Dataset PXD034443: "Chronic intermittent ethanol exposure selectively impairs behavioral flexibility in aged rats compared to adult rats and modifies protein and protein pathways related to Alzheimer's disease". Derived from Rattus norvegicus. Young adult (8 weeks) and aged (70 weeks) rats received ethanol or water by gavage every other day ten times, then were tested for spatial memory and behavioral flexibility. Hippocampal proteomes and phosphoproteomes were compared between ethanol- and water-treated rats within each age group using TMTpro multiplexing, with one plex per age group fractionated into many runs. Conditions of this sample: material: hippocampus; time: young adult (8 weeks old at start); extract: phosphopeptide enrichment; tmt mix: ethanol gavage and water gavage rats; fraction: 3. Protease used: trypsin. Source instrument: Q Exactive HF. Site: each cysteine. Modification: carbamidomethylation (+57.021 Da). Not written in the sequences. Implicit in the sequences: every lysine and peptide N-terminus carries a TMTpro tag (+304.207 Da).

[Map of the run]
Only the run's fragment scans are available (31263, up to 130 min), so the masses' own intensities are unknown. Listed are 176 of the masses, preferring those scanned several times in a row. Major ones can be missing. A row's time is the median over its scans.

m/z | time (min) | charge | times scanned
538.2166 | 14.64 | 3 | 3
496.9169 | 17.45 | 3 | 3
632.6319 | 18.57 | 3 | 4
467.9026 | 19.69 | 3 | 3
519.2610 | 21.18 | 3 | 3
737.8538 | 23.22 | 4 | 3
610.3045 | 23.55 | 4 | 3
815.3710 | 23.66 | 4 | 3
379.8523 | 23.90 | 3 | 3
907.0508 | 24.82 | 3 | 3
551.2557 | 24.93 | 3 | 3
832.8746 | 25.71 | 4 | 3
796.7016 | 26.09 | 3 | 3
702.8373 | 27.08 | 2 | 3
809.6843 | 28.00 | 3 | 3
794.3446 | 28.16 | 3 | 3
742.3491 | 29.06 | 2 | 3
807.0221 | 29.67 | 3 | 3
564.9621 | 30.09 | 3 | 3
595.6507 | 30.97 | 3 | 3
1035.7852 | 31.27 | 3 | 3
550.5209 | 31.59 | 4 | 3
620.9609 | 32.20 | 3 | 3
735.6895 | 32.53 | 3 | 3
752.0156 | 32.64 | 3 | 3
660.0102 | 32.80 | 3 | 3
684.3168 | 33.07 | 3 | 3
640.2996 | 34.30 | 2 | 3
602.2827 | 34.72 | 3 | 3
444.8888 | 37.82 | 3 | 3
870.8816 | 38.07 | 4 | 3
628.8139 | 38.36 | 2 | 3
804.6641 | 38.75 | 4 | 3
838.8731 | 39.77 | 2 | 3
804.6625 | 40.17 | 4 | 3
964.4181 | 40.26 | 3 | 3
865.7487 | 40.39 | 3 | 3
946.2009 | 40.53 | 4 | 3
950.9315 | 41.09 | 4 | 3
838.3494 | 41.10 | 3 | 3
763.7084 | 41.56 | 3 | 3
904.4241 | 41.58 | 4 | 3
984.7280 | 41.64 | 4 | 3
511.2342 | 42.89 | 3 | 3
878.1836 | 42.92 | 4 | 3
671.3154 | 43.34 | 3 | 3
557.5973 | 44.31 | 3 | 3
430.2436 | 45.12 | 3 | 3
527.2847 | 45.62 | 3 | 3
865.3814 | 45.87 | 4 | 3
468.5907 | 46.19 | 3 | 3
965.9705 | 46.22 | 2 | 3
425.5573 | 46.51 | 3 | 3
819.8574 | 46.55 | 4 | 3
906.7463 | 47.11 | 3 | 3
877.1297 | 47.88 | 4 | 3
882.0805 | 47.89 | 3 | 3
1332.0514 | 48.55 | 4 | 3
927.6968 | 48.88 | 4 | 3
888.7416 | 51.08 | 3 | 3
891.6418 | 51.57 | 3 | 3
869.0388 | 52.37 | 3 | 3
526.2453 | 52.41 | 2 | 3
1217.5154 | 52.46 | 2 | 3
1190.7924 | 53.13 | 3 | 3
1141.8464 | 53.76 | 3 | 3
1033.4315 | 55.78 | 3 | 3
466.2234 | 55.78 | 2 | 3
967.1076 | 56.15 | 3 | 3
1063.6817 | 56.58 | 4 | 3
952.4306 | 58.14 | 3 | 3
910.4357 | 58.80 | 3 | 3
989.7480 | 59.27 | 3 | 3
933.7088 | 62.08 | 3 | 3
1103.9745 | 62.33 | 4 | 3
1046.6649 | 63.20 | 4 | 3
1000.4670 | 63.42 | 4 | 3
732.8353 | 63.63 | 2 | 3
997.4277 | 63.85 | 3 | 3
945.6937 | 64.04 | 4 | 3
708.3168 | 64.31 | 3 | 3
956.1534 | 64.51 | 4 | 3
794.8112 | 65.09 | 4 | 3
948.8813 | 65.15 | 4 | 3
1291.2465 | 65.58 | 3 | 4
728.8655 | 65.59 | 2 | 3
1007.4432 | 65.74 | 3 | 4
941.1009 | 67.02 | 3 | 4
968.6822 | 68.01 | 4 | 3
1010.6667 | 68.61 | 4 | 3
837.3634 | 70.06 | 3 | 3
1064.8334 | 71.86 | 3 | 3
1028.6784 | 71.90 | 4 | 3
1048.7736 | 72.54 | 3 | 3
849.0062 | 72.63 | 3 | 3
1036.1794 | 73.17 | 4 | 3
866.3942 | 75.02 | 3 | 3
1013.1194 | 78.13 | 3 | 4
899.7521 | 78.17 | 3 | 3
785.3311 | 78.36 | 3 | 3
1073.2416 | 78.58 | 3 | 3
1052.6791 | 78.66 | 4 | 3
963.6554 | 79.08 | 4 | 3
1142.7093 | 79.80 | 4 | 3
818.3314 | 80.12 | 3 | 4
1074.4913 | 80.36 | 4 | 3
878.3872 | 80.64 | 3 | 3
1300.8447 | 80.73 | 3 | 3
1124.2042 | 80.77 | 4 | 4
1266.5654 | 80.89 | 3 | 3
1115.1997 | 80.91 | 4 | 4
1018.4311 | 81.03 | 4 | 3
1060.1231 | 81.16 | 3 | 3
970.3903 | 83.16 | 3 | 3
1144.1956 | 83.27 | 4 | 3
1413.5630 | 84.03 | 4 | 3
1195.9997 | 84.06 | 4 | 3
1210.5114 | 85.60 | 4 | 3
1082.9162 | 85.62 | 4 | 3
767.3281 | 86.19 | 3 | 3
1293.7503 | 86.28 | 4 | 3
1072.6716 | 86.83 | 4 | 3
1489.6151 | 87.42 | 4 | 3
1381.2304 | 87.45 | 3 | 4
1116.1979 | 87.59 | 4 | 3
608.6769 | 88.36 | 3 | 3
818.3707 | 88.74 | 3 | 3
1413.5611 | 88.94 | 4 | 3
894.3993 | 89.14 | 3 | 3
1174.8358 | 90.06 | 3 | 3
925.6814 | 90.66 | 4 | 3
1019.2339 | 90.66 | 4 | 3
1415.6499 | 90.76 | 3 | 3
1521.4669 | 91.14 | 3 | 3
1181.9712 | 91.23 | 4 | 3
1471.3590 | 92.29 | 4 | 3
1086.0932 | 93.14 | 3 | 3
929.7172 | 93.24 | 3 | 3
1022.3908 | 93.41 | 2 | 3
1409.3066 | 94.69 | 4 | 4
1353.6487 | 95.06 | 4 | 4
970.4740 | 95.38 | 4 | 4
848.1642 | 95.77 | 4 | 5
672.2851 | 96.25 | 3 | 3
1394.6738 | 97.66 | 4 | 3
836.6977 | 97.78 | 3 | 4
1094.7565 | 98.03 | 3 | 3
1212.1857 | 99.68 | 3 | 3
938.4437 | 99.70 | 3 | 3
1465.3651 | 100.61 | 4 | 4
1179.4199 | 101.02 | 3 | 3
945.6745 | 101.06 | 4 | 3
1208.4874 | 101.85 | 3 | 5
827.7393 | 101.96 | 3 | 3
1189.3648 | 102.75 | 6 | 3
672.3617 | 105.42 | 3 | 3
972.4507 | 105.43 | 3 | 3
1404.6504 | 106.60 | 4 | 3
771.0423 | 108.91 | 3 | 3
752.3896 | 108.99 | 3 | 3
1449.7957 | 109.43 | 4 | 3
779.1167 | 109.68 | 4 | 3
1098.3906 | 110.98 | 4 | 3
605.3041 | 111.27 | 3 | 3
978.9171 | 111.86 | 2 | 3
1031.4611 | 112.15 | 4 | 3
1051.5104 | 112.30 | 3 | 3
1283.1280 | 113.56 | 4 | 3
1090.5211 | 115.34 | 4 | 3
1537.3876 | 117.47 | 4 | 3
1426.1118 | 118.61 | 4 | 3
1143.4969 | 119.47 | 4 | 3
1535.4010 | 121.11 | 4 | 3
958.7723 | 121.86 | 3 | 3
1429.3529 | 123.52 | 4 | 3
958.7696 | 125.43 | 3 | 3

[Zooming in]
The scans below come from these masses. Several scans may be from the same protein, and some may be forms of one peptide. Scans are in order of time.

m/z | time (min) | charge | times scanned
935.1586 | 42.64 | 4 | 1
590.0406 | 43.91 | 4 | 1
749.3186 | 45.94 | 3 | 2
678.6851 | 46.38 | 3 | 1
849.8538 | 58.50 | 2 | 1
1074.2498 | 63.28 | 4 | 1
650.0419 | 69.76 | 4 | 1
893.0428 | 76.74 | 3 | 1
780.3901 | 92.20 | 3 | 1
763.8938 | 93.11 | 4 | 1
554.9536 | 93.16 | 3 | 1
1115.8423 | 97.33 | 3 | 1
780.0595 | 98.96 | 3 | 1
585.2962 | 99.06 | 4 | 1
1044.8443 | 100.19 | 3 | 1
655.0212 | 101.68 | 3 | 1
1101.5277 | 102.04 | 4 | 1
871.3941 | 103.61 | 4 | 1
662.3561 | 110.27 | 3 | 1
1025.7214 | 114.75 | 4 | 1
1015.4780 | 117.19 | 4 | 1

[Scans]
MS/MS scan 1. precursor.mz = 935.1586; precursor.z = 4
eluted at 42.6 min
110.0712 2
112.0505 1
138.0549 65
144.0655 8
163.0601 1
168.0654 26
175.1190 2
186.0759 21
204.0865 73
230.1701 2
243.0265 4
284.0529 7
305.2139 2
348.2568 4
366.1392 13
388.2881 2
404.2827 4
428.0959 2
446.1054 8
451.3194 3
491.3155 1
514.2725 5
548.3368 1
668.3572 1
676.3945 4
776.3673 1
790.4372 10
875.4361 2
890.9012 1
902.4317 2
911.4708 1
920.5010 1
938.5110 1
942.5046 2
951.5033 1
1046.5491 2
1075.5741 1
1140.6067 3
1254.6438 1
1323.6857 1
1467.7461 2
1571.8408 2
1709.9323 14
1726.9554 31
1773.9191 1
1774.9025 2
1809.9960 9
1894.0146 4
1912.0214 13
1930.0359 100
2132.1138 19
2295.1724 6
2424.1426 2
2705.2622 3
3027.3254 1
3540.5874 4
Top candidate: VSGQNPTSSNK, glycosylated (about 2011 Da of glycan, composition uncertain) - 0.90
Source protein: Thy-1 membrane glycoprotein (Thy1, P01830)
Explained peaks: y1 = 451.3194 | y10 = 1323.6857 | b1 = 404.2827 | b2 = 491.3155 | b3 = 548.3368 | b4 = 676.3945 | b5 = 790.4372 | b8 = 1075.5741 | y6-NH3 = 920.5010 | HexNAc fragment oxonium = 138.0549 | HexNAc fragment oxonium = 144.0655 | HexNAc-2H2O oxonium = 168.0654 | HexNAc-H2O oxonium = 186.0759 | HexNAc oxonium = 204.0865 | HexHexNAc oxonium = 366.1392 | Y0 = 1726.9554 | Y1 = 1930.0359 | Y3 = 2295.1724 | intact tag = 305.2139

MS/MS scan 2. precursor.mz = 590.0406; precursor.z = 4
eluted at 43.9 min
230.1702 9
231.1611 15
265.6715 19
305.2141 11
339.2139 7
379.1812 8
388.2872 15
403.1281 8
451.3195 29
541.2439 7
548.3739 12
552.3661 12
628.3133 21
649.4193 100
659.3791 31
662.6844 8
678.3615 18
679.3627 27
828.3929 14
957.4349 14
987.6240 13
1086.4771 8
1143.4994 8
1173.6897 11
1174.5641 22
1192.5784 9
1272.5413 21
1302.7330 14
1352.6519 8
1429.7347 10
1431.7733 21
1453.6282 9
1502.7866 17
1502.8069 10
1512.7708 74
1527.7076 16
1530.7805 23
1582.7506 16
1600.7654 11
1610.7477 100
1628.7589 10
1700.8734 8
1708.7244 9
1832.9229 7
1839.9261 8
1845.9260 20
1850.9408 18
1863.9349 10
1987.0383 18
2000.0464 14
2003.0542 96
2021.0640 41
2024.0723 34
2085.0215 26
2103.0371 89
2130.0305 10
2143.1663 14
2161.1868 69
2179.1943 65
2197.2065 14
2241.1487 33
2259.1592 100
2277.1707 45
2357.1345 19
Top candidate: RS(+79.97)EAEEGEVRT(+79.97)PTK - 0.99
Source protein: Band 4.1-like protein 1 (Epb41l1, Q9WTP0)
Explained peaks: y1 = 451.3195 | y2 = 552.3661 | y3 = 649.4193 | b1^2 = 231.1611 | b2 = 628.3133 | b3^2 = 379.1812 | b4 = 828.3929 | b5 = 957.4349 | b6 = 1086.4771 | b7 = 1143.4994 | b8 = 1272.5413 | b10 = 1527.7076 | b11 = 1708.7244 | y6-H3PO4 = 987.6240 | y8-H3PO4 = 1173.6897 | y9-H3PO4 = 1302.7330 | y10-H3PO4 = 1431.7733 | y11-H3PO4 = 1502.8069 | b2-H3PO4^2 = 265.6715 | b3-H3PO4 = 659.3791 | b8-H3PO4 = 1174.5641 | b10-H3PO4 = 1429.7347 | b11-H3PO4 = 1610.7477 | p = 2357.1345 | intact tag = 305.2141

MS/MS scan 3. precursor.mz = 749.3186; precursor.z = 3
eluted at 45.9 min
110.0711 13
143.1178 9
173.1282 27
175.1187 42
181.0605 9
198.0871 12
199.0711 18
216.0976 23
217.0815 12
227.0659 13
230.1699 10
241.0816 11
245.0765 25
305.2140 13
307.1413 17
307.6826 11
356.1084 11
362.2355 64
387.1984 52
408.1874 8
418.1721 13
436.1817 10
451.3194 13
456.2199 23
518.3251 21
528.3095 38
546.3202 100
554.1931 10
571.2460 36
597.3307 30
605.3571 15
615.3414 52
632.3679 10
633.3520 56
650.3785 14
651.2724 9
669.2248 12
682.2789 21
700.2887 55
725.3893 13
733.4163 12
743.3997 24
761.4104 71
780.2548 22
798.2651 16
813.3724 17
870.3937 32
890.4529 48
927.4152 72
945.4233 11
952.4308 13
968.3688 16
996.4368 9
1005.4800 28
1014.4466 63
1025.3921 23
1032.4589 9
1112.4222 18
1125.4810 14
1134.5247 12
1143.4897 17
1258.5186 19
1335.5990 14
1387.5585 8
Top candidate: GPSSQEDESGGIEDS(+79.97)PDR - 0.99
Source protein: Band 4.1-like protein 1 (Epb41l1, Q9WTP0)
Explained peaks: y1 = 175.1187 | y3 = 387.1984 | y4 = 554.1931 | y5 = 669.2248 | y6 = 798.2651 | y8 = 968.3688 | y9 = 1025.3921 | y10 = 1112.4222 | b1 = 362.2355 | b3 = 546.3202 | b4 = 633.3520 | b5 = 761.4104 | b6 = 890.4529 | b7 = 1005.4800 | b8 = 1134.5247 | b11 = 1335.5990 | y4-H3PO4 = 456.2199 | y5-H3PO4 = 571.2460 | y6-H3PO4 = 700.2887 | y6-H2O = 780.2548 | y7-H3PO4 = 813.3724 | y8-H3PO4 = 870.3937 | y9-H3PO4 = 927.4152 | y10-H3PO4 = 1014.4466 | y11-H3PO4 = 1143.4897 | y12-H3PO4 = 1258.5186 | y13-H3PO4 = 1387.5585 | b3-H2O = 528.3095 | b4-H2O = 615.3414 | b5-H2O = 743.3997 | a3 = 518.3251 | a4 = 605.3571 | a5 = 733.4163 | SQ-H2O internal = 198.0871 | ES-H2O internal = 199.0711 | SQ internal = 216.0976 | ES internal = 217.0815 | ED-H2O internal = 227.0659 | ED internal = 245.0765 | intact tag = 305.2140

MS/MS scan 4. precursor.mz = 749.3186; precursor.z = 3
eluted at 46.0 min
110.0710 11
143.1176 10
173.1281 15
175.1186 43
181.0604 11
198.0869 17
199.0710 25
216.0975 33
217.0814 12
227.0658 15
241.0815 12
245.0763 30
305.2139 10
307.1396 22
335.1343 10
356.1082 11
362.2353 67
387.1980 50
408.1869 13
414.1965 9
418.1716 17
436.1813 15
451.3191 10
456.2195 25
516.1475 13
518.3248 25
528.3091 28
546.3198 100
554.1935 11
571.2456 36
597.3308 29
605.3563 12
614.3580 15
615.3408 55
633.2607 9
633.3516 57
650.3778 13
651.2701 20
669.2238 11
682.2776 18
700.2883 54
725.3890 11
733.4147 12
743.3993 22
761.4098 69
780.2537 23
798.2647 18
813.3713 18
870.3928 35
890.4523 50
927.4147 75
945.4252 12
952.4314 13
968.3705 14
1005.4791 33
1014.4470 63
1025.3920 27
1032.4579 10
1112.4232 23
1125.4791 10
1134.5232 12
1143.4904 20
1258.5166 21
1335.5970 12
The same precursor as scan 3 and at about the same time. Recurring here: that scan's y1, y3, y4, y5, y6, y8, y9 and y10.
Top candidate: GPSSQEDESGGIEDS(+79.97)PDR - 0.99
Source protein: Band 4.1-like protein 1 (Epb41l1, Q9WTP0)
Explained peaks: y1 = 175.1186 | y3 = 387.1980 | y4 = 554.1935 | y5 = 669.2238 | y6 = 798.2647 | y8 = 968.3705 | y9 = 1025.3920 | y10 = 1112.4232 | b1 = 362.2353 | b3 = 546.3198 | b4 = 633.3516 | b5 = 761.4098 | b6 = 890.4523 | b7 = 1005.4791 | b8 = 1134.5232 | b11 = 1335.5970 | y4-H3PO4 = 456.2195 | y5-H3PO4 = 571.2456 | y6-H3PO4 = 700.2883 | y6-H2O = 780.2537 | y7-H3PO4 = 813.3713 | y8-H3PO4 = 870.3928 | y9-H3PO4 = 927.4147 | y10-H3PO4 = 1014.4470 | y11-H3PO4 = 1143.4904 | y12-H3PO4 = 1258.5166 | b3-H2O = 528.3091 | b4-H2O = 615.3408 | b5-H2O = 743.3993 | a3 = 518.3248 | a4 = 605.3563 | a5 = 733.4147 | SQ-H2O internal = 198.0869 | ES-H2O internal = 199.0710 | SQ internal = 216.0975 | ES internal = 217.0814 | ED-H2O internal = 227.0658 | ED internal = 245.0763 | intact tag = 305.2139

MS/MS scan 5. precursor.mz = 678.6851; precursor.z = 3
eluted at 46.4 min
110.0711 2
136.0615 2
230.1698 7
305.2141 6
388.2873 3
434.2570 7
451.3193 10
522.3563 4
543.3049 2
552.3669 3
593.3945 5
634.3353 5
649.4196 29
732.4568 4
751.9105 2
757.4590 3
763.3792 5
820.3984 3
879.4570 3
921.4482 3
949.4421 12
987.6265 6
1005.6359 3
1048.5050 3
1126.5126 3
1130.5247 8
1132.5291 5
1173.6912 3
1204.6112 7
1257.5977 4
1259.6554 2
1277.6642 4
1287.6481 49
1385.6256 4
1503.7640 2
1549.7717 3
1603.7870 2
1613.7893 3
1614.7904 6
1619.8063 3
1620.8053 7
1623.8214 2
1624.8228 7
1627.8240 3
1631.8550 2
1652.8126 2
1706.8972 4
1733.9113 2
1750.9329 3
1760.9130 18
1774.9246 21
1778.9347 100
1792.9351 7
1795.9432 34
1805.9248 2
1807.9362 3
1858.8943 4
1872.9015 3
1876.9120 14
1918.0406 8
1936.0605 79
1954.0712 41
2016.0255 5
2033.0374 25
Compared with scan 2, the neutral mass is about 323.10 Da lighter. The peaks in common include that scan's y1, y2 and y3. Moved by the same mass: that scan's b5 to 634.3353 (b3 here), b6 to 763.3792 (b4 here), b7 to 820.3984 (b5 here), b8 to 949.4421 (b6 here), b10 to 1204.6112 (b8 here).
Top candidate: EAEEGEVRT(+79.97)PTK - 0.99
Source protein: Band 4.1-like protein 1 (Epb41l1, Q9WTP0)
Explained peaks: y1 = 451.3193 | y2 = 552.3669 | y3 = 649.4196 | y6^2 = 543.3049 | b1 = 434.2570 | b3 = 634.3353 | b4 = 763.3792 | b5 = 820.3984 | b6 = 949.4421 | b7 = 1048.5050 | b8 = 1204.6112 | b9 = 1385.6256 | y4-H3PO4 = 732.4568 | y6-H3PO4 = 987.6265 | y8-H3PO4 = 1173.6912 | y11-H3PO4^2 = 751.9105 | b9-H3PO4 = 1287.6481 | a6 = 921.4482 | intact tag = 305.2141

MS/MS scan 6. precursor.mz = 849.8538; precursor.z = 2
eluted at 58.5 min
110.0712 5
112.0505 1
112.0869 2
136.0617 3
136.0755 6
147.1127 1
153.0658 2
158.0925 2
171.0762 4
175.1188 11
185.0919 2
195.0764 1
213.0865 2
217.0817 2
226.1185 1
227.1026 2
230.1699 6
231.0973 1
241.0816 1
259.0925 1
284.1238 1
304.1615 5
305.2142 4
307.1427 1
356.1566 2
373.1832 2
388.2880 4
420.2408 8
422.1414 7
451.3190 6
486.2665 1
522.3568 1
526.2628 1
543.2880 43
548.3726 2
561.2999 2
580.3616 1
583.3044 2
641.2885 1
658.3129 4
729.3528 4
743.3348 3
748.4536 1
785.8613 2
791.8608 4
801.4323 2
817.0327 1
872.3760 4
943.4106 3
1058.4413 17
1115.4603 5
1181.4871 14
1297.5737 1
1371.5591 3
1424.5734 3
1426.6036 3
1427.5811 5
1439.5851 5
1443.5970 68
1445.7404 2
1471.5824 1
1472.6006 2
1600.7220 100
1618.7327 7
Top candidate: DYCEADGLS(+79.97)ER - 0.99
Source protein: Band 4.1-like protein 1 (Epb41l1, Q9WTP0)
Explained peaks: y1 = 175.1188 | y2 = 304.1615 | b1 = 420.2408 | b2 = 583.3044 | b3 = 743.3348 | b4 = 872.3760 | b5 = 943.4106 | b6 = 1058.4413 | b7 = 1115.4603 | y1-NH3 = 158.0925 | y3-H3PO4 = 373.1832 | y4-H3PO4 = 486.2665 | y5-H3PO4 = 543.2880 | y6-H3PO4 = 658.3129 | y7-H3PO4 = 729.3528 | y10-H3PO4 = 1181.4871 | b9-H3PO4 = 1297.5737 | b10-H3PO4 = 1426.6036 | imm. R-NH3 = 112.0869 | imm. Y = 136.0755 | intact tag = 305.2142

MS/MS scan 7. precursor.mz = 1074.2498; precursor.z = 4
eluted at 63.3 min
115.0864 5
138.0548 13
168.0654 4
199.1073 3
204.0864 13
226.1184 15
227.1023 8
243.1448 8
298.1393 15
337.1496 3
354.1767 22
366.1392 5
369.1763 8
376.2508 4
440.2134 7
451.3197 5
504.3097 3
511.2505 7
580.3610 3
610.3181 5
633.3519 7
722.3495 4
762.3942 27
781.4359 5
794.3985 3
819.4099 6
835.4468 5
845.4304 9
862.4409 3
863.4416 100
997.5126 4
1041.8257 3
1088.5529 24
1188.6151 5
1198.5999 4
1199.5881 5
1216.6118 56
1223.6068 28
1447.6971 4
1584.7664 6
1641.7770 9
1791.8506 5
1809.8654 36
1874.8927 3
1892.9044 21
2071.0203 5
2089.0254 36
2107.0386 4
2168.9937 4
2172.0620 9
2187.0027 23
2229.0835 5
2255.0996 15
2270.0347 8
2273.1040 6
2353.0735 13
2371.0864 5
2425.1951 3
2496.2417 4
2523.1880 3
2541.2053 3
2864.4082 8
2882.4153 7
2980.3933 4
Top candidate: AQEETPQQPEAAAAVT(+79.97)T(+79.97)PVTPAGHSHPETN(+0.98)SNEK - 0.90
Source protein: Band 4.1-like protein 1 (Epb41l1, Q9WTP0)
Explained peaks: y1 = 451.3197 | y2 = 580.3610 | y4 = 781.4359 | y6 = 997.5126 | y8 = 1223.6068 | y10 = 1447.6971 | y12 = 1641.7770 | y14 = 1809.8654 | y17 = 2107.0386 | b1 = 376.2508 | b2 = 504.3097 | b3 = 633.3519 | b4 = 762.3942 | b5 = 863.4416 | b7 = 1088.5529 | b8 = 1216.6118 | b12 = 1584.7664 | y14-H2O = 1791.8506 | y15-H2O = 1892.9044 | y17-H2O = 2089.0254 | y18-H2O = 2270.0347 | y19-H3PO4 = 2371.0864 | y21-H3PO4 = 2541.2053 | y26-H3PO4 = 2980.3933 | b5-H2O = 845.4304 | b8-H2O = 1198.5999 | b8-NH3 = 1199.5881 | a5 = 835.4468 | a8 = 1188.6151 | TP internal = 199.1073 | PQ internal = 226.1184 | PE internal = 227.1023 | PEA internal = 298.1393 | PQQ internal = 354.1767 | PEAA internal = 369.1763 | PEAAA internal = 440.2134 | PEAAAA internal = 511.2505

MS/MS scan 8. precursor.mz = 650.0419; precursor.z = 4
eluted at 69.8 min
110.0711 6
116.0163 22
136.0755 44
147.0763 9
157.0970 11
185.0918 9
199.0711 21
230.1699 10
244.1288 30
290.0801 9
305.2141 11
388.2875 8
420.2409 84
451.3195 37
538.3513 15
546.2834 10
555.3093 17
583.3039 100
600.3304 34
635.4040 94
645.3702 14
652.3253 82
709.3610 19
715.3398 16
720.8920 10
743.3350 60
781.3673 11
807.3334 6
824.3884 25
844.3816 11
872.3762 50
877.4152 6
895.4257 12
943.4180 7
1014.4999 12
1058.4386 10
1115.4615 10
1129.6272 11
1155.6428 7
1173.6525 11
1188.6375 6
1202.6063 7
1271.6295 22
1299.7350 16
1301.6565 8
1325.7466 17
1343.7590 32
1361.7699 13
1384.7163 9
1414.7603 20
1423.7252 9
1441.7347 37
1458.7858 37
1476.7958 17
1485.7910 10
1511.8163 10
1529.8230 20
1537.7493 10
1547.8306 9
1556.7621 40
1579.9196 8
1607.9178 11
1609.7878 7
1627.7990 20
Against scan 6, this peptide measures about 898.45 Da heavier. The peaks in common include that scan's b1, b2, b3, b4, b5, b6 and b7. Shifted by that mass: scan 6's y2 to 1202.6063 (y7 here).
Top candidate: DYCEADGLS(+79.97)ERTT(+79.97)PSK - 0.60; else DYCEADGLSERT(+79.97)T(+79.97)PSK - 0.20; else DYCEADGLS(+79.97)ERT(+79.97)TPSK - 0.15
Source protein: Band 4.1-like protein 1 (Epb41l1, Q9WTP0)
Explained peaks (first sequence): y1 = 451.3195 | y2 = 538.3513 | y3 = 635.4040 | y7 = 1202.6063 | b1 = 420.2409 | b2 = 583.3039 | b3 = 743.3350 | b4 = 872.3762 | b5 = 943.4180 | b6 = 1058.4386 | b7 = 1115.4615 | y8-H3PO4 = 1271.6295 | y9-H3PO4 = 1384.7163 | y10-H3PO4 = 1441.7347 | y11-H3PO4 = 1556.7621 | y12-H3PO4 = 1627.7990 | a2 = 555.3093 | a3 = 715.3398 | a4 = 844.3816 | PS-CO internal = 157.0970 | PS internal = 185.0918 | CE internal = 290.0801 | imm. Y = 136.0755 | intact tag = 305.2141

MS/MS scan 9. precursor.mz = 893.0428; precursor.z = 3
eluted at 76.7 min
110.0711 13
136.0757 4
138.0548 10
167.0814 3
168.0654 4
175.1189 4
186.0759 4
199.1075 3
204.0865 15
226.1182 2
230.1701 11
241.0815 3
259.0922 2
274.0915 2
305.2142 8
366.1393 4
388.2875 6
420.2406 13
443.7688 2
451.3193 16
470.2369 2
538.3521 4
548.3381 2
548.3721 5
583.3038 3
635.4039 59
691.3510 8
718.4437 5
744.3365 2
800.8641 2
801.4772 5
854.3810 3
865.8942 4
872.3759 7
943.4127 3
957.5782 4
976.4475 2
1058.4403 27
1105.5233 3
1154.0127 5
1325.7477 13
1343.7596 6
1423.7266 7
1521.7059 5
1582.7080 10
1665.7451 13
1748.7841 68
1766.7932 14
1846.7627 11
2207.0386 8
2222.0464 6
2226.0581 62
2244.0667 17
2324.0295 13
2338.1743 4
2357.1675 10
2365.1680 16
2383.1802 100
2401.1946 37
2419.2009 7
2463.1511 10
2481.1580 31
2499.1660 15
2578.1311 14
Against scan 6, this peptide measures about 978.41 Da heavier. Shared peaks include that scan's b1, b2, b4, b5 and b6.
Top candidate: DYCEADGLS(+79.97)ERT(+79.97)T(+79.97)PSK - 0.90
Source protein: Band 4.1-like protein 1 (Epb41l1, Q9WTP0)
Explained peaks: y1 = 451.3193 | y2 = 538.3521 | y3 = 635.4039 | b1 = 420.2406 | b2 = 583.3038 | b4 = 872.3759 | b5 = 943.4127 | b6 = 1058.4403 | y4-H3PO4 = 718.4437 | y10-H3PO4 = 1521.7059 | b11-H3PO4 = 1582.7080 | imm. Y = 136.0757 | intact tag = 305.2142

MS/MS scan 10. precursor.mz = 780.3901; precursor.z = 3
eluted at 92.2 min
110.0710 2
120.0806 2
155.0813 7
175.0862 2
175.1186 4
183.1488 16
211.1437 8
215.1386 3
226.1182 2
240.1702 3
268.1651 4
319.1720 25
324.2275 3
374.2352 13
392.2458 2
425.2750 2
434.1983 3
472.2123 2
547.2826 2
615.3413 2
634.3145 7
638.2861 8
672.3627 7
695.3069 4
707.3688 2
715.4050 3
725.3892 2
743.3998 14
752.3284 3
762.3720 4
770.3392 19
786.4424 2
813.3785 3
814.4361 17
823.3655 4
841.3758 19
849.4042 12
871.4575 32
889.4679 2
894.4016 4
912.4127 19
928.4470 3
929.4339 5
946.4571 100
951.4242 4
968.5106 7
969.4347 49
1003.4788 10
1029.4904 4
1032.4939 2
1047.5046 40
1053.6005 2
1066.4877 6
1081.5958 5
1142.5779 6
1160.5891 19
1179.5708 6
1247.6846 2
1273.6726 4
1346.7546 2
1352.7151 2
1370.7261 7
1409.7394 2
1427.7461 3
Top candidate: S(+79.97)PSGGAAGPLLTPSQSLDGSR - 0.98
Source protein: Potassium channel tetramerization domain containing 12 (Kctd12, A0A8I5Y7I2)
Explained peaks: y1 = 175.1186 | y3 = 319.1720 | y4 = 434.1983 | y5 = 547.2826 | y6 = 634.3145 | y7 = 762.3720 | y8 = 849.4042 | y9 = 946.4571 | y10 = 1047.5046 | y11 = 1160.5891 | y12 = 1273.6726 | y13 = 1370.7261 | y14 = 1427.7461 | b1 = 472.2123 | b5 = 770.3392 | b6 = 841.3758 | b7 = 912.4127 | b8 = 969.4347 | b9 = 1066.4877 | b10 = 1179.5708 | y9-H2O = 928.4470 | y9-NH3 = 929.4339 | y10-H2O = 1029.4904 | y11-H2O = 1142.5779 | y13-H2O = 1352.7151 | y14-H2O = 1409.7394 | b3-H2O = 638.2861 | b4-H3PO4 = 615.3413 | b4-H2O = 695.3069 | b5-H3PO4 = 672.3627 | b5-H2O = 752.3284 | b6-H3PO4 = 743.3998 | b6-H2O = 823.3655 | b7-H3PO4 = 814.4361 | b7-H2O = 894.4016 | b8-H3PO4 = 871.4575 | b8-H2O = 951.4242 | b9-H3PO4 = 968.5106 | b10-H3PO4 = 1081.5958 | a6 = 813.3785 | GP internal = 155.0813 | PL-CO internal = 183.1488 | PL internal = 211.1437 | LT internal = 215.1386 | AGP internal = 226.1182 | GPL internal = 268.1651 | PLL internal = 324.2275 | PLLT internal = 425.2750

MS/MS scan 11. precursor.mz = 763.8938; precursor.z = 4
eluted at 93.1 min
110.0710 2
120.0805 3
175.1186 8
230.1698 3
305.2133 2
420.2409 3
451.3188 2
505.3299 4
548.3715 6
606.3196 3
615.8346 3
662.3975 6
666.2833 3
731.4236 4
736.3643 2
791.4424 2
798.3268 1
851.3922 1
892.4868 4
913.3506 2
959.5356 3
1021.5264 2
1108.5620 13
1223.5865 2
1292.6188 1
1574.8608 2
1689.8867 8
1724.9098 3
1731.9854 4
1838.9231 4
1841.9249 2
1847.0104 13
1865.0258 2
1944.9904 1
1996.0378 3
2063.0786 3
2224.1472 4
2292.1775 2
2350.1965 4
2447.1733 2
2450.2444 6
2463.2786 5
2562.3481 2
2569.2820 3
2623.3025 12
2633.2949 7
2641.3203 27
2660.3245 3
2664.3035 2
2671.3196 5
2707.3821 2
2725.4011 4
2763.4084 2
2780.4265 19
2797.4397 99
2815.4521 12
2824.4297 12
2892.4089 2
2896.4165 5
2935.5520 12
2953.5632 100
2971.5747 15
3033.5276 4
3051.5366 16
Top candidate: SLPELDRDKS(+79.97)DSETEGLVFAR - 0.99
Source protein: Band 4.1-like protein 1 (Epb41l1, Q9WTP0)
Explained peaks: y1 = 175.1186 | y6 = 662.3975 | y7 = 791.4424 | y8 = 892.4868 | y9 = 1021.5264 | y10 = 1108.5620 | y11 = 1223.5865 | b2 = 505.3299 | b4 = 731.4236 | b6 = 959.5356 | b8^2 = 615.8346 | b11 = 1944.9904 | b18 = 2660.3245 | y12-H3PO4 = 1292.6188 | y13-H3PO4 = 1724.9098 | y15-H3PO4 = 1996.0378 | y17-H3PO4 = 2224.1472 | y19-H3PO4 = 2450.2444 | b10-H3PO4 = 1731.9854 | b11-H3PO4 = 1847.0104 | b13-H3PO4 = 2063.0786 | b16-H3PO4 = 2350.1965 | b17-H3PO4 = 2463.2786 | b18-H3PO4 = 2562.3481 | imm. F = 120.0805 | intact tag = 305.2133

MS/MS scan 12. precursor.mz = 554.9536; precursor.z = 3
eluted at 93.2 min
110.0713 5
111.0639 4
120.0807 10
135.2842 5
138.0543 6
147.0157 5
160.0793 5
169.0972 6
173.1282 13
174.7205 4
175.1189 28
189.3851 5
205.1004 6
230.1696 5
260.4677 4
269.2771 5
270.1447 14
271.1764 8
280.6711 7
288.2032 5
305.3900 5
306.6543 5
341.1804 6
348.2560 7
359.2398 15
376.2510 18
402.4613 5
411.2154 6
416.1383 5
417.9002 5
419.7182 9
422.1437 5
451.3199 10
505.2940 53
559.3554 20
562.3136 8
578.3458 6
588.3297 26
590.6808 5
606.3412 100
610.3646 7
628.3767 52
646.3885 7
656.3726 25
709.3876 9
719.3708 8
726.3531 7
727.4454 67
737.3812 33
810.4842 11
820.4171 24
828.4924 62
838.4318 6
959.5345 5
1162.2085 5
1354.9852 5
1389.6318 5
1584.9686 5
Top candidate: AETMTVS(+79.97)SLAIR - 0.99
Source protein: Band 4.1-like protein 1 (Epb41l1, Q9WTP0)
Explained peaks: y1 = 175.1189 | y2 = 288.2032 | y3 = 359.2398 | y5 = 559.3554 | y6 = 726.3531 | b1 = 376.2510 | b2 = 505.2940 | b3 = 606.3412 | b4 = 737.3812 | b5 = 838.4318 | y2-NH3 = 271.1764 | y6-H3PO4 = 628.3767 | y7-H3PO4 = 727.4454 | y8-H3PO4 = 828.4924 | y9-H3PO4 = 959.5345 | b3-H2O = 588.3297 | b4-H2O = 719.3708 | b5-H2O = 820.4171 | a1 = 348.2560 | a3 = 578.3458 | a4 = 709.3876

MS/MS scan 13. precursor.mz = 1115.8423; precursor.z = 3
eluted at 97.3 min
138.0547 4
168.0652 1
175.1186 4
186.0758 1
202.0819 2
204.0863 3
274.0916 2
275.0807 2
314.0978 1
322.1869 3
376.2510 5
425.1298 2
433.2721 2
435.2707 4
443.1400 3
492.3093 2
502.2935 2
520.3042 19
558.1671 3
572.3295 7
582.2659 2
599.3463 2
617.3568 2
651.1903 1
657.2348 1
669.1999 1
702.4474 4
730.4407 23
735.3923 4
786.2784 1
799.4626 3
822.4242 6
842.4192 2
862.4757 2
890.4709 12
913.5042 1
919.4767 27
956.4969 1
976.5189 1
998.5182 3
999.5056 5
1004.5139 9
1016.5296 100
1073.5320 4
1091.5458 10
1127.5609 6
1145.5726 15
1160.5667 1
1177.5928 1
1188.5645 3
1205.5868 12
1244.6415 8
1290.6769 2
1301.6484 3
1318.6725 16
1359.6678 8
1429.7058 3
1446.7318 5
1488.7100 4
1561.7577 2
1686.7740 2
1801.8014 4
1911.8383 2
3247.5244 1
Top candidate: AGSPLCNSNLQDS(+79.97)EEDVEPPSYHLFR - 0.99
Source protein: Rho GTPase-activating protein 35 (Arhgap35, P81128)
Explained peaks: y1 = 175.1186 | y2 = 322.1869 | y3 = 435.2707 | y4 = 572.3295 | y5 = 735.3923 | y6 = 822.4242 | y7 = 919.4767 | y8 = 1016.5296 | y9 = 1145.5726 | y10 = 1244.6415 | y11 = 1359.6678 | y12 = 1488.7100 | b1 = 376.2510 | b2 = 433.2721 | b3 = 520.3042 | b4 = 617.3568 | b5 = 730.4407 | b6 = 890.4709 | b7 = 1004.5139 | b8 = 1091.5458 | b9 = 1205.5868 | b10 = 1318.6725 | b11 = 1446.7318 | b12 = 1561.7577 | y8-H2O = 998.5182 | y8-NH3 = 999.5056 | y9-H2O = 1127.5609 | y14-H3PO4 = 1686.7740 | y15-H3PO4 = 1801.8014 | b3-H2O = 502.2935 | b4-H2O = 599.3463 | b8-H2O = 1073.5320 | b9-NH3 = 1188.5645 | b10-NH3 = 1301.6484 | b11-NH3 = 1429.7058 | a3 = 492.3093 | a5 = 702.4474 | a6 = 862.4757 | a7 = 976.5189 | a9 = 1177.5928 | a10 = 1290.6769 | NS internal = 202.0819 | CN internal = 275.0807 | PPSYH internal = 582.2659

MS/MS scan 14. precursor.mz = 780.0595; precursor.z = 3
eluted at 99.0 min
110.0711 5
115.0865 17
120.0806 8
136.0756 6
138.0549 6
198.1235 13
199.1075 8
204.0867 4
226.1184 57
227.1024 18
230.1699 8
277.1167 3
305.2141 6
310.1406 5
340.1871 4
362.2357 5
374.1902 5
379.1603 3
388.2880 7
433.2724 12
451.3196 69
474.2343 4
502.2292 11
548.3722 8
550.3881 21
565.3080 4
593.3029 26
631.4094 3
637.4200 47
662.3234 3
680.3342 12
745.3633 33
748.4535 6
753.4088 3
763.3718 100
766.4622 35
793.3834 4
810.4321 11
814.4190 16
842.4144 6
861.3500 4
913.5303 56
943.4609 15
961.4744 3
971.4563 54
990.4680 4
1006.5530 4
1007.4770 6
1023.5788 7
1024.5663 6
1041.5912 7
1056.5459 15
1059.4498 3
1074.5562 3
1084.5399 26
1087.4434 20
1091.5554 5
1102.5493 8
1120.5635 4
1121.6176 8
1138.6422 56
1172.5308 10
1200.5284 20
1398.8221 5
Top candidate: GACST(+79.97)PELPQFESVK - 0.98
Source protein: Band 4.1-like protein 1 (Epb41l1, Q9WTP0)
Explained peaks: y1 = 451.3196 | y2 = 550.3881 | y3 = 637.4200 | y4 = 766.4622 | y5 = 913.5303 | y6 = 1041.5912 | y7 = 1138.6422 | b1 = 362.2357 | b2 = 433.2724 | b3 = 593.3029 | b4 = 680.3342 | b5 = 861.3500 | b7 = 1087.4434 | b8 = 1200.5284 | y4-H2O = 748.4535 | y6-H2O = 1023.5788 | y6-NH3 = 1024.5663 | y7-NH3 = 1121.6176 | b4-H2O = 662.3234 | b5-H3PO4 = 763.3718 | b8-H3PO4 = 1102.5493 | a3 = 565.3080 | a7 = 1059.4498 | a8 = 1172.5308 | PQ-CO internal = 198.1235 | PE-CO internal = 199.1075 | PQ internal = 226.1184 | PE internal = 227.1024 | FE internal = 277.1167 | PEL internal = 340.1871 | PQFE internal = 502.2292 | imm. F = 120.0806 | intact tag = 305.2141

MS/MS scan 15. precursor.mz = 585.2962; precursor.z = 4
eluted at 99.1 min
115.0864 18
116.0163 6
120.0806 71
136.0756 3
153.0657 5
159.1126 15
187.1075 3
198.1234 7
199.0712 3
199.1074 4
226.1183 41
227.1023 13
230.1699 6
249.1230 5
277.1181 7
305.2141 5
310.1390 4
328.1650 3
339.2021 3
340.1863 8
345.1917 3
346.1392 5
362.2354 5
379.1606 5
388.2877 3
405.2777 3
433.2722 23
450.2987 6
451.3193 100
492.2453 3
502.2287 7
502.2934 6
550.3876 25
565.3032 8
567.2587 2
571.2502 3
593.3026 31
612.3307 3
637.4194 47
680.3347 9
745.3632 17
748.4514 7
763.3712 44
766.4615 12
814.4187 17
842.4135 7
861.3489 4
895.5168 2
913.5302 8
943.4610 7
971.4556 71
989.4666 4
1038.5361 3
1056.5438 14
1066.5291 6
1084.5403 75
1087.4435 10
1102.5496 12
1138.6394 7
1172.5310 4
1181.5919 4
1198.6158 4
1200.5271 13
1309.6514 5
The same neutral mass as scan 14, in a different charge state and at about the same time. The peaks in common include scan 14's b7, b8, y1, y2, y3, y4, y5 and y7.
Top candidate: GACST(+79.97)PELPQFESVK - 0.95
Source protein: Band 4.1-like protein 1 (Epb41l1, Q9WTP0)
Explained peaks: y1 = 451.3193 | y2 = 550.3876 | y3 = 637.4194 | y4 = 766.4615 | y5 = 913.5302 | y7 = 1138.6394 | b1 = 362.2354 | b2 = 433.2722 | b3 = 593.3026 | b4 = 680.3347 | b5 = 861.3489 | b7 = 1087.4435 | b8 = 1200.5271 | y4-H2O = 748.4514 | y5-H2O = 895.5168 | b5-H3PO4 = 763.3712 | b7-H3PO4 = 989.4666 | b8-H3PO4 = 1102.5496 | a2 = 405.2777 | a3 = 565.3032 | a8 = 1172.5310 | SV-CO internal = 159.1126 | SV internal = 187.1075 | PQ-CO internal = 198.1234 | PE-CO internal = 199.1074 | PQ internal = 226.1183 | PE internal = 227.1023 | FE-CO internal = 249.1230 | FE internal = 277.1181 | LPQ internal = 339.2021 | PEL internal = 340.1863 | PQFE internal = 502.2287 | imm. F = 120.0806 | intact tag = 305.2141

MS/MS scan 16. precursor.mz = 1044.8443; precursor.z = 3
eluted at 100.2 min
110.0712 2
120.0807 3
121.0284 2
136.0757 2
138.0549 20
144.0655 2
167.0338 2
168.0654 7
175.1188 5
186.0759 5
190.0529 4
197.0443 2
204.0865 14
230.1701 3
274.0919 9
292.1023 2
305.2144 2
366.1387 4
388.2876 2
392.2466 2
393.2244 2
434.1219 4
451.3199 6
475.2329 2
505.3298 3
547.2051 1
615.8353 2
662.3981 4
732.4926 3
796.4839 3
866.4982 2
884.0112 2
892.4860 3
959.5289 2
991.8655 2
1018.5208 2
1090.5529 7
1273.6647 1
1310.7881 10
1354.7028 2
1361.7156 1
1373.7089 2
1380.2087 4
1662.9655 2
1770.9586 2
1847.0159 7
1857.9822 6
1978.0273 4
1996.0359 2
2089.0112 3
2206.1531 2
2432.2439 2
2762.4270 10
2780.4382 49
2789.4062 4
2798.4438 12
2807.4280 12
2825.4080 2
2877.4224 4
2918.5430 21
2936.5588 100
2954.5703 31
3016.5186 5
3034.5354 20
Relative to scan 11, the neutral mass is about 79.96 Da heavier. The peaks in common include scan 11's b2, b6, b8^2, y1, y6 and y8.
Top candidate: SLPELDRDKS(+79.97)DS(+79.97)ETEGLVFAR - 0.90
Source protein: Band 4.1-like protein 1 (Epb41l1, Q9WTP0)
Explained peaks: y1 = 175.1188 | y3 = 393.2244 | y6 = 662.3981 | y8 = 892.4860 | b1 = 392.2466 | b2 = 505.3298 | b6 = 959.5289 | b8^2 = 615.8353 | b9 = 1662.9655 | y10-H3PO4 = 1090.5529 | b10-H3PO4^2 = 866.4982 | b11-H3PO4 = 1847.0159 | b19-H3PO4 = 2789.4062 | imm. F = 120.0807 | intact tag = 305.2144

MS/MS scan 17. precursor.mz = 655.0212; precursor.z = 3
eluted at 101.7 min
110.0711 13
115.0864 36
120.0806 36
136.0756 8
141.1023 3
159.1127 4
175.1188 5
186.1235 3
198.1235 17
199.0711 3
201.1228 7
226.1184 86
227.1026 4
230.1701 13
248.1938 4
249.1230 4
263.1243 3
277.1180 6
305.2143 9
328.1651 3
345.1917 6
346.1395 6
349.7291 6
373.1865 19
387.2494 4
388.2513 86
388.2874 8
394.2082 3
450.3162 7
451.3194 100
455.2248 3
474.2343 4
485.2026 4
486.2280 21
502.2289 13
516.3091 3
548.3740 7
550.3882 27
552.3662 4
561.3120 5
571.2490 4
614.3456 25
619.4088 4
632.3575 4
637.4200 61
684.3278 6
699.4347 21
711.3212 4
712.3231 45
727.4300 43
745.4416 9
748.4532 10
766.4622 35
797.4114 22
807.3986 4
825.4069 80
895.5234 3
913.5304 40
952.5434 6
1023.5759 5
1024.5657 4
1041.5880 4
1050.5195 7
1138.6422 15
Relative to scan 15, the neutral mass is about 375.11 Da lighter. Shared peaks include scan 15's y1, y2, y3, y4, y5 and y7. Shifted by that mass: that scan's b5 to 486.2280 (b1 here), b7 to 712.3231 (b3 here), b8 to 825.4069 (b4 here).
Top candidate: T(+79.97)PELPQFESVK - 0.99
Source protein: Band 4.1-like protein 1 (Epb41l1, Q9WTP0)
Explained peaks: y1 = 451.3194 | y2 = 550.3882 | y3 = 637.4200 | y4 = 766.4622 | y5 = 913.5304 | y6 = 1041.5880 | y7 = 1138.6422 | b1 = 486.2280 | b3 = 712.3231 | b4 = 825.4069 | b6 = 1050.5195 | y3-H2O = 619.4088 | y4-H2O = 748.4532 | y5-H2O = 895.5234 | y6-H2O = 1023.5759 | y6-NH3 = 1024.5657 | y7-NH3^2 = 561.3120 | b3-H3PO4 = 614.3456 | b4-H3PO4 = 727.4300 | b4-H2O = 807.3986 | b6-H3PO4 = 952.5434 | a3 = 684.3278 | a4 = 797.4114 | PQ-CO internal = 198.1235 | PQ internal = 226.1184 | PE internal = 227.1026 | FE-CO internal = 249.1230 | FE internal = 277.1180 | PQF internal = 373.1865 | PQFE internal = 502.2289 | imm. F = 120.0806 | intact tag = 305.2143

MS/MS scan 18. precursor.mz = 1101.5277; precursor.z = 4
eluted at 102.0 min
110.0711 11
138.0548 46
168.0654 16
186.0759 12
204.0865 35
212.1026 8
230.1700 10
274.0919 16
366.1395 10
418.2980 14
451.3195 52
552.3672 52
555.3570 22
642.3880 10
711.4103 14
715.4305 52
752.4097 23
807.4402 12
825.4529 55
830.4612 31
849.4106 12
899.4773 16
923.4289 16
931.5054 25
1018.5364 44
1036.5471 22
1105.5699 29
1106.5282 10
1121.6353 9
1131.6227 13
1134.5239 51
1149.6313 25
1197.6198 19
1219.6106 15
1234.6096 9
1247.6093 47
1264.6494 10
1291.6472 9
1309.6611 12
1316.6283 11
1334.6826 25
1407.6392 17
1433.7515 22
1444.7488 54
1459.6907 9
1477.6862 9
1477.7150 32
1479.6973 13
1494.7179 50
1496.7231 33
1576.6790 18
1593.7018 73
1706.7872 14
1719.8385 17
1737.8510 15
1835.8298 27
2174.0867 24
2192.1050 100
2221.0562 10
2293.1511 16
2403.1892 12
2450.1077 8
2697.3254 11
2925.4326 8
Top candidate: LHSS(+79.97)NPNLCADIEFQTPPSHLTDPLESSTDYTK - 0.90; else LHS(+79.97)SNPNLCADIEFQTPPSHLTDPLESSTDYTK - 0.10
Source protein: Oxysterol-binding protein (Osbpl6, A6HMH4)
Explained peaks (first sequence): y1 = 451.3195 | y2 = 552.3672 | y3 = 715.4305 | y4 = 830.4612 | y5 = 931.5054 | y6 = 1018.5364 | y7 = 1105.5699 | y8 = 1234.6096 | y10 = 1444.7488 | y17 = 2192.1050 | y18 = 2293.1511 | y21 = 2697.3254 | y23 = 2925.4326 | b1 = 418.2980 | b2 = 555.3570 | b3 = 642.3880 | b5 = 923.4289 | b7 = 1134.5239 | b8 = 1247.6093 | b9 = 1407.6392 | b11 = 1593.7018 | b12 = 1706.7872 | b13 = 1835.8298 | y17-H2O = 2174.0867 | y19-H2O = 2403.1892 | b4-H3PO4 = 711.4103 | b5-H3PO4 = 825.4529 | b7-H3PO4 = 1036.5471 | b8-H3PO4 = 1149.6313 | b9-H3PO4 = 1309.6611 | b11-NH3 = 1576.6790 | b13-H3PO4 = 1737.8510 | a7 = 1106.5282 | a8 = 1219.6106 | NP internal = 212.1026 | imm. H = 110.0711

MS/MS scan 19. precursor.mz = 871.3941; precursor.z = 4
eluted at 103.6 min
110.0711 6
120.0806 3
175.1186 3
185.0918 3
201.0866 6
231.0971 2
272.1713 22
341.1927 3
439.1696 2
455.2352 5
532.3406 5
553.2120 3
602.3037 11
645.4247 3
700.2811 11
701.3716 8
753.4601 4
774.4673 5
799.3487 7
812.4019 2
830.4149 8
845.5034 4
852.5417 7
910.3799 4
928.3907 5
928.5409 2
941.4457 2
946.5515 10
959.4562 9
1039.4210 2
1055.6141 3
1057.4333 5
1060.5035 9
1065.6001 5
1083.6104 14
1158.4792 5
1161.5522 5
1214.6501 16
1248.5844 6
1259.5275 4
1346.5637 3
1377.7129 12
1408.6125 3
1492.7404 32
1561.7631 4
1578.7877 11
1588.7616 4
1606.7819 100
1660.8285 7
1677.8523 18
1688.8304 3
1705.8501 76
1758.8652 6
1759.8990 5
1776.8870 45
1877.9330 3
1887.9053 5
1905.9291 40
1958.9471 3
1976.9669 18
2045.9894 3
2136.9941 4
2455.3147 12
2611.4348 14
Top candidate: NIIEATHMYDNVAEACSTTEEVFNS(+79.97)PR - 0.99
Source protein: Rho GTPase-activating protein 35 (Arhgap35, P81128)
Explained peaks: y1 = 175.1186 | y2 = 272.1713 | y3 = 439.1696 | y4 = 553.2120 | y5 = 700.2811 | y6 = 799.3487 | y7 = 928.3907 | y8 = 1057.4333 | y9 = 1158.4792 | y10 = 1259.5275 | y11 = 1346.5637 | b2 = 532.3406 | b3 = 645.4247 | b4 = 774.4673 | b5 = 845.5034 | b6 = 946.5515 | b7 = 1083.6104 | b8 = 1214.6501 | b9 = 1377.7129 | b10 = 1492.7404 | b11 = 1606.7819 | b12 = 1705.8501 | b13 = 1776.8870 | b14 = 1905.9291 | b15 = 1976.9669 | b16 = 2136.9941 | y3-H3PO4 = 341.1927 | y4-H3PO4 = 455.2352 | y5-H3PO4 = 602.3037 | y6-H3PO4 = 701.3716 | y7-H3PO4 = 830.4149 | y7-H2O = 910.3799 | y8-H3PO4 = 959.4562 | y8-H2O = 1039.4210 | y9-H3PO4 = 1060.5035 | y10-H3PO4 = 1161.5522 | y11-H3PO4 = 1248.5844 | y12-H3PO4 = 1408.6125 | b6-H2O = 928.5409 | b7-H2O = 1065.6001 | b11-H2O = 1588.7616 | b12-NH3 = 1688.8304 | b13-H2O = 1758.8652 | b14-H2O = 1887.9053 | b15-H2O = 1958.9471 | a7 = 1055.6141 | a11 = 1578.7877 | a12 = 1677.8523 | a14 = 1877.9330 | EA internal = 201.0866 | TE internal = 231.0971 | imm. H = 110.0711 | imm. F = 120.0806

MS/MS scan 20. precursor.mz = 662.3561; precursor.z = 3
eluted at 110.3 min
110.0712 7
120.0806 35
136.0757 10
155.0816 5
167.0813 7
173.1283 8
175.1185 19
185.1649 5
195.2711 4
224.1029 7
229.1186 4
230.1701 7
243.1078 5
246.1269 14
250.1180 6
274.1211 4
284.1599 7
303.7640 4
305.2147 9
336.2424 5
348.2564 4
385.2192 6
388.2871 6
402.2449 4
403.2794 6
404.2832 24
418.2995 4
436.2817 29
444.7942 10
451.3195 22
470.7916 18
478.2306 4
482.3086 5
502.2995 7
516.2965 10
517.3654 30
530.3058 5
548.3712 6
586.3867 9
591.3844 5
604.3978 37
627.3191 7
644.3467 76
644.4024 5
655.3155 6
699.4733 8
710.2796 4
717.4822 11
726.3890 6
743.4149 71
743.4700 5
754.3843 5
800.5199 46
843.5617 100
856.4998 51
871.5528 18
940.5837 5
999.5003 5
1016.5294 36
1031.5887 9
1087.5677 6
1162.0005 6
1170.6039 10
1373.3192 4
Top candidate: VISLT(+79.97)ACLVNQNLR - 0.99
Source protein: Thy-1 membrane glycoprotein (Thy1, P01830)
Explained peaks: y1 = 175.1185 | y3 = 402.2449 | y4 = 530.3058 | y5 = 644.3467 | y6 = 743.4149 | y7 = 856.4998 | y8 = 1016.5294 | y9 = 1087.5677 | b1 = 404.2832 | b2 = 517.3654 | b3 = 604.3978 | b4 = 717.4822 | y3-NH3 = 385.2192 | y5-NH3 = 627.3191 | y6-NH3 = 726.3890 | y8-NH3 = 999.5003 | y10-H3PO4 = 1170.6039 | b3-H2O = 586.3867 | b4-H2O = 699.4733 | b5-H3PO4 = 800.5199 | b6-H3PO4 = 871.5528 | b7-H3PO4 = 1031.5887 | NQ internal = 243.1078 | CL-CO internal = 246.1269 | CL internal = 274.1211 | intact tag = 305.2147

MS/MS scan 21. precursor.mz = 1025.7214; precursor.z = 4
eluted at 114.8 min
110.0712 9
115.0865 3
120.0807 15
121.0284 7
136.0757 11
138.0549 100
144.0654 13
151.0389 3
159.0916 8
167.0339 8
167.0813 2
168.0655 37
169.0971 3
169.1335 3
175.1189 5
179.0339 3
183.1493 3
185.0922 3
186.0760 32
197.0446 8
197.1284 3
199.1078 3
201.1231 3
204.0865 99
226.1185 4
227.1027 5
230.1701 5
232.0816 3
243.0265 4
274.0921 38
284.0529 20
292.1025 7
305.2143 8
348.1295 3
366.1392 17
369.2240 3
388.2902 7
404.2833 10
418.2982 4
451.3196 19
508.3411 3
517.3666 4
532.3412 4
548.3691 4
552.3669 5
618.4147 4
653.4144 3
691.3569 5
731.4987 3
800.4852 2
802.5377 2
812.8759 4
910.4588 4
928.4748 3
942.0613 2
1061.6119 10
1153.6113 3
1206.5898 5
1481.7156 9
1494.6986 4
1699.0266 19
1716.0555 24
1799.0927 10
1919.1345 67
Top candidate: VLTLANFTTK carrying about 2384 Da of N-glycan of unsettled composition - 0.90
Source protein: Thy-1 membrane glycoprotein (Thy1, P01830)
Explained peaks: y1 = 451.3196 | y2 = 552.3669 | y3 = 653.4144 | y4 = 800.4852 | b1 = 404.2833 | b2 = 517.3666 | b3 = 618.4147 | b4 = 731.4987 | b5 = 802.5377 | HexNAc fragment oxonium = 138.0549 | HexNAc fragment oxonium = 144.0654 | HexNAc-2H2O oxonium = 168.0655 | HexNAc-H2O oxonium = 186.0760 | HexNAc oxonium = 204.0865 | NeuAc-H2O oxonium = 274.0921 | NeuAc oxonium = 292.1025 | HexHexNAc oxonium = 366.1392 | Y2^2 = 1061.6119 | Y0 = 1716.0555 | Y1 = 1919.1345 | imm. F = 120.0807 | intact tag = 305.2143

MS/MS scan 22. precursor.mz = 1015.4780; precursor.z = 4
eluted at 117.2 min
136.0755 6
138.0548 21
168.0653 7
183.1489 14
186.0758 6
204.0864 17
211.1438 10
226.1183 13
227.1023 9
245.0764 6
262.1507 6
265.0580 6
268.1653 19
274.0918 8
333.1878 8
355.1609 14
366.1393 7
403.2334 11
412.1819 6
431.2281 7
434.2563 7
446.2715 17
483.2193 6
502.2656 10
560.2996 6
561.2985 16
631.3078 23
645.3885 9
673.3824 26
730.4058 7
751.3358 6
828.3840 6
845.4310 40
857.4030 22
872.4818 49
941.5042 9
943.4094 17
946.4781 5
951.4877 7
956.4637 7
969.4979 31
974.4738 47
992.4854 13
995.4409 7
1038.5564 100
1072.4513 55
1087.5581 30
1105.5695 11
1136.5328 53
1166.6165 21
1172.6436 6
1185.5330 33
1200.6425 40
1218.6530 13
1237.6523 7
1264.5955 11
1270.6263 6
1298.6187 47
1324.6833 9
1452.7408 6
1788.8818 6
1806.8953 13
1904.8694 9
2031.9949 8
Top candidate: EGS(+79.97)LGDELLPLGYAEPEPQEGASAGAPS(+79.97)PTLDLASR - 0.99
Source protein: Potassium channel tetramerization domain containing 12 (Kctd12, A0A8I5Y7I2)
Explained peaks: y2 = 262.1507 | y3 = 333.1878 | y4 = 446.2715 | y5 = 561.2985 | y8 = 872.4818 | y10 = 1136.5328 | y12 = 1264.5955 | y19 = 1904.8694 | b1 = 434.2563 | b5 = 828.3840 | b6 = 943.4094 | b7 = 1072.4513 | b8 = 1185.5330 | b9 = 1298.6187 | y9-H3PO4 = 941.5042 | y10-H3PO4 = 1038.5564 | y12-H3PO4 = 1166.6165 | y13-H3PO4 = 1237.6523 | y14-H3PO4 = 1324.6833 | y16-H3PO4 = 1452.7408 | y19-H3PO4 = 1806.8953 | b3-H3PO4 = 560.2996 | b4-H3PO4 = 673.3824 | b5-H3PO4 = 730.4058 | b6-H3PO4 = 845.4310 | b7-H3PO4 = 974.4738 | b8-H3PO4 = 1087.5581 | b9-H3PO4 = 1200.6425 | a9 = 1270.6263 | LP-CO internal = 183.1489 | LP internal = 211.1438 | PQ internal = 226.1183 | EP internal = 227.1023 | DE internal = 245.0764 | PS(+79.97) internal = 265.0580 | PLG internal = 268.1653 | EPQ internal = 355.1609 | PQEG internal = 412.1819 | PLGY internal = 431.2281 | PQEGA internal = 483.2193 | PLGYA internal = 502.2656 | PLGYAE internal = 631.3078 | imm. Y = 136.0755

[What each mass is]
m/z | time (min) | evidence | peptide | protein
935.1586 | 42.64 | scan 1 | VSGQNPTSSNK, glycosylated (about 2011 Da of glycan, composition uncertain) | Thy1
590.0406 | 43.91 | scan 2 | RS(+79.97)EAEEGEVRT(+79.97)PTK | Epb41l1
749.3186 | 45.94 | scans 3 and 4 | GPSSQEDESGGIEDS(+79.97)PDR | Epb41l1
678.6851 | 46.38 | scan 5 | EAEEGEVRT(+79.97)PTK | Epb41l1
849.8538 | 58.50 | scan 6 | DYCEADGLS(+79.97)ER | Epb41l1
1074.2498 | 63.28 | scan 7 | AQEETPQQPEAAAAVT(+79.97)T(+79.97)PVTPAGHSHPETN(+0.98)SNEK | Epb41l1
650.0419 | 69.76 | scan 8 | DYCEADGLS(+79.97)ERTT(+79.97)PSK (site uncertain) | Epb41l1
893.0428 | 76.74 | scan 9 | DYCEADGLS(+79.97)ERT(+79.97)T(+79.97)PSK | Epb41l1
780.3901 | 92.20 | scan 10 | S(+79.97)PSGGAAGPLLTPSQSLDGSR | Kctd12
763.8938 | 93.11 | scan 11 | SLPELDRDKS(+79.97)DSETEGLVFAR | Epb41l1
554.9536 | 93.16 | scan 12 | AETMTVS(+79.97)SLAIR | Epb41l1
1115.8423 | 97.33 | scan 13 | AGSPLCNSNLQDS(+79.97)EEDVEPPSYHLFR | Arhgap35
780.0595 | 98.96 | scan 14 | GACST(+79.97)PELPQFESVK | Epb41l1
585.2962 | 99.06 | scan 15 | GACST(+79.97)PELPQFESVK | Epb41l1
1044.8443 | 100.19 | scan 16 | SLPELDRDKS(+79.97)DS(+79.97)ETEGLVFAR | Epb41l1
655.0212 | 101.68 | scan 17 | T(+79.97)PELPQFESVK | Epb41l1
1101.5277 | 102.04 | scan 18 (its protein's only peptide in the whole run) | LHSS(+79.97)NPNLCADIEFQTPPSHLTDPLESSTDYTK (site uncertain) | Osbpl6 (rests on one peptide)
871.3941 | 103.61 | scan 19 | NIIEATHMYDNVAEACSTTEEVFNS(+79.97)PR | Arhgap35
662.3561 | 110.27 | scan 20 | VISLT(+79.97)ACLVNQNLR | Thy1
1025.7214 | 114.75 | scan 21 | VLTLANFTTK, glycosylated (about 2384 Da of glycan, composition uncertain) | Thy1
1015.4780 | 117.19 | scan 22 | EGS(+79.97)LGDELLPLGYAEPEPQEGASAGAPS(+79.97)PTLDLASR | Kctd12

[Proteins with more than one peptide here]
- Scans 1, 20 and 21: 3 peptides of Thy-1 membrane glycoprotein (Thy1, P01830). These scans cover residues 22-35, 88-97 and 108-118 of its 161 residues.
- Scans 2, 3, 4, 5, 6, 7, 8, 9, 11, 12, 14, 15, 16 and 17: 10 peptides of Band 4.1-like protein 1 (Epb41l1, Q9WTP0). These scans cover residues 14-47, 67-82, 465-478, 639-659 and 663-707 of its 879 residues.
- Scans 10 and 22: 2 peptides of Potassium channel tetramerization domain containing 12 (Kctd12, A0A8I5Y7I2). These scans cover residues 151-207 of its 327 residues.
- Scans 13 and 19: 2 peptides of Rho GTPase-activating protein 35 (Arhgap35, P81128). These scans cover residues 946-998 of its 1499 residues.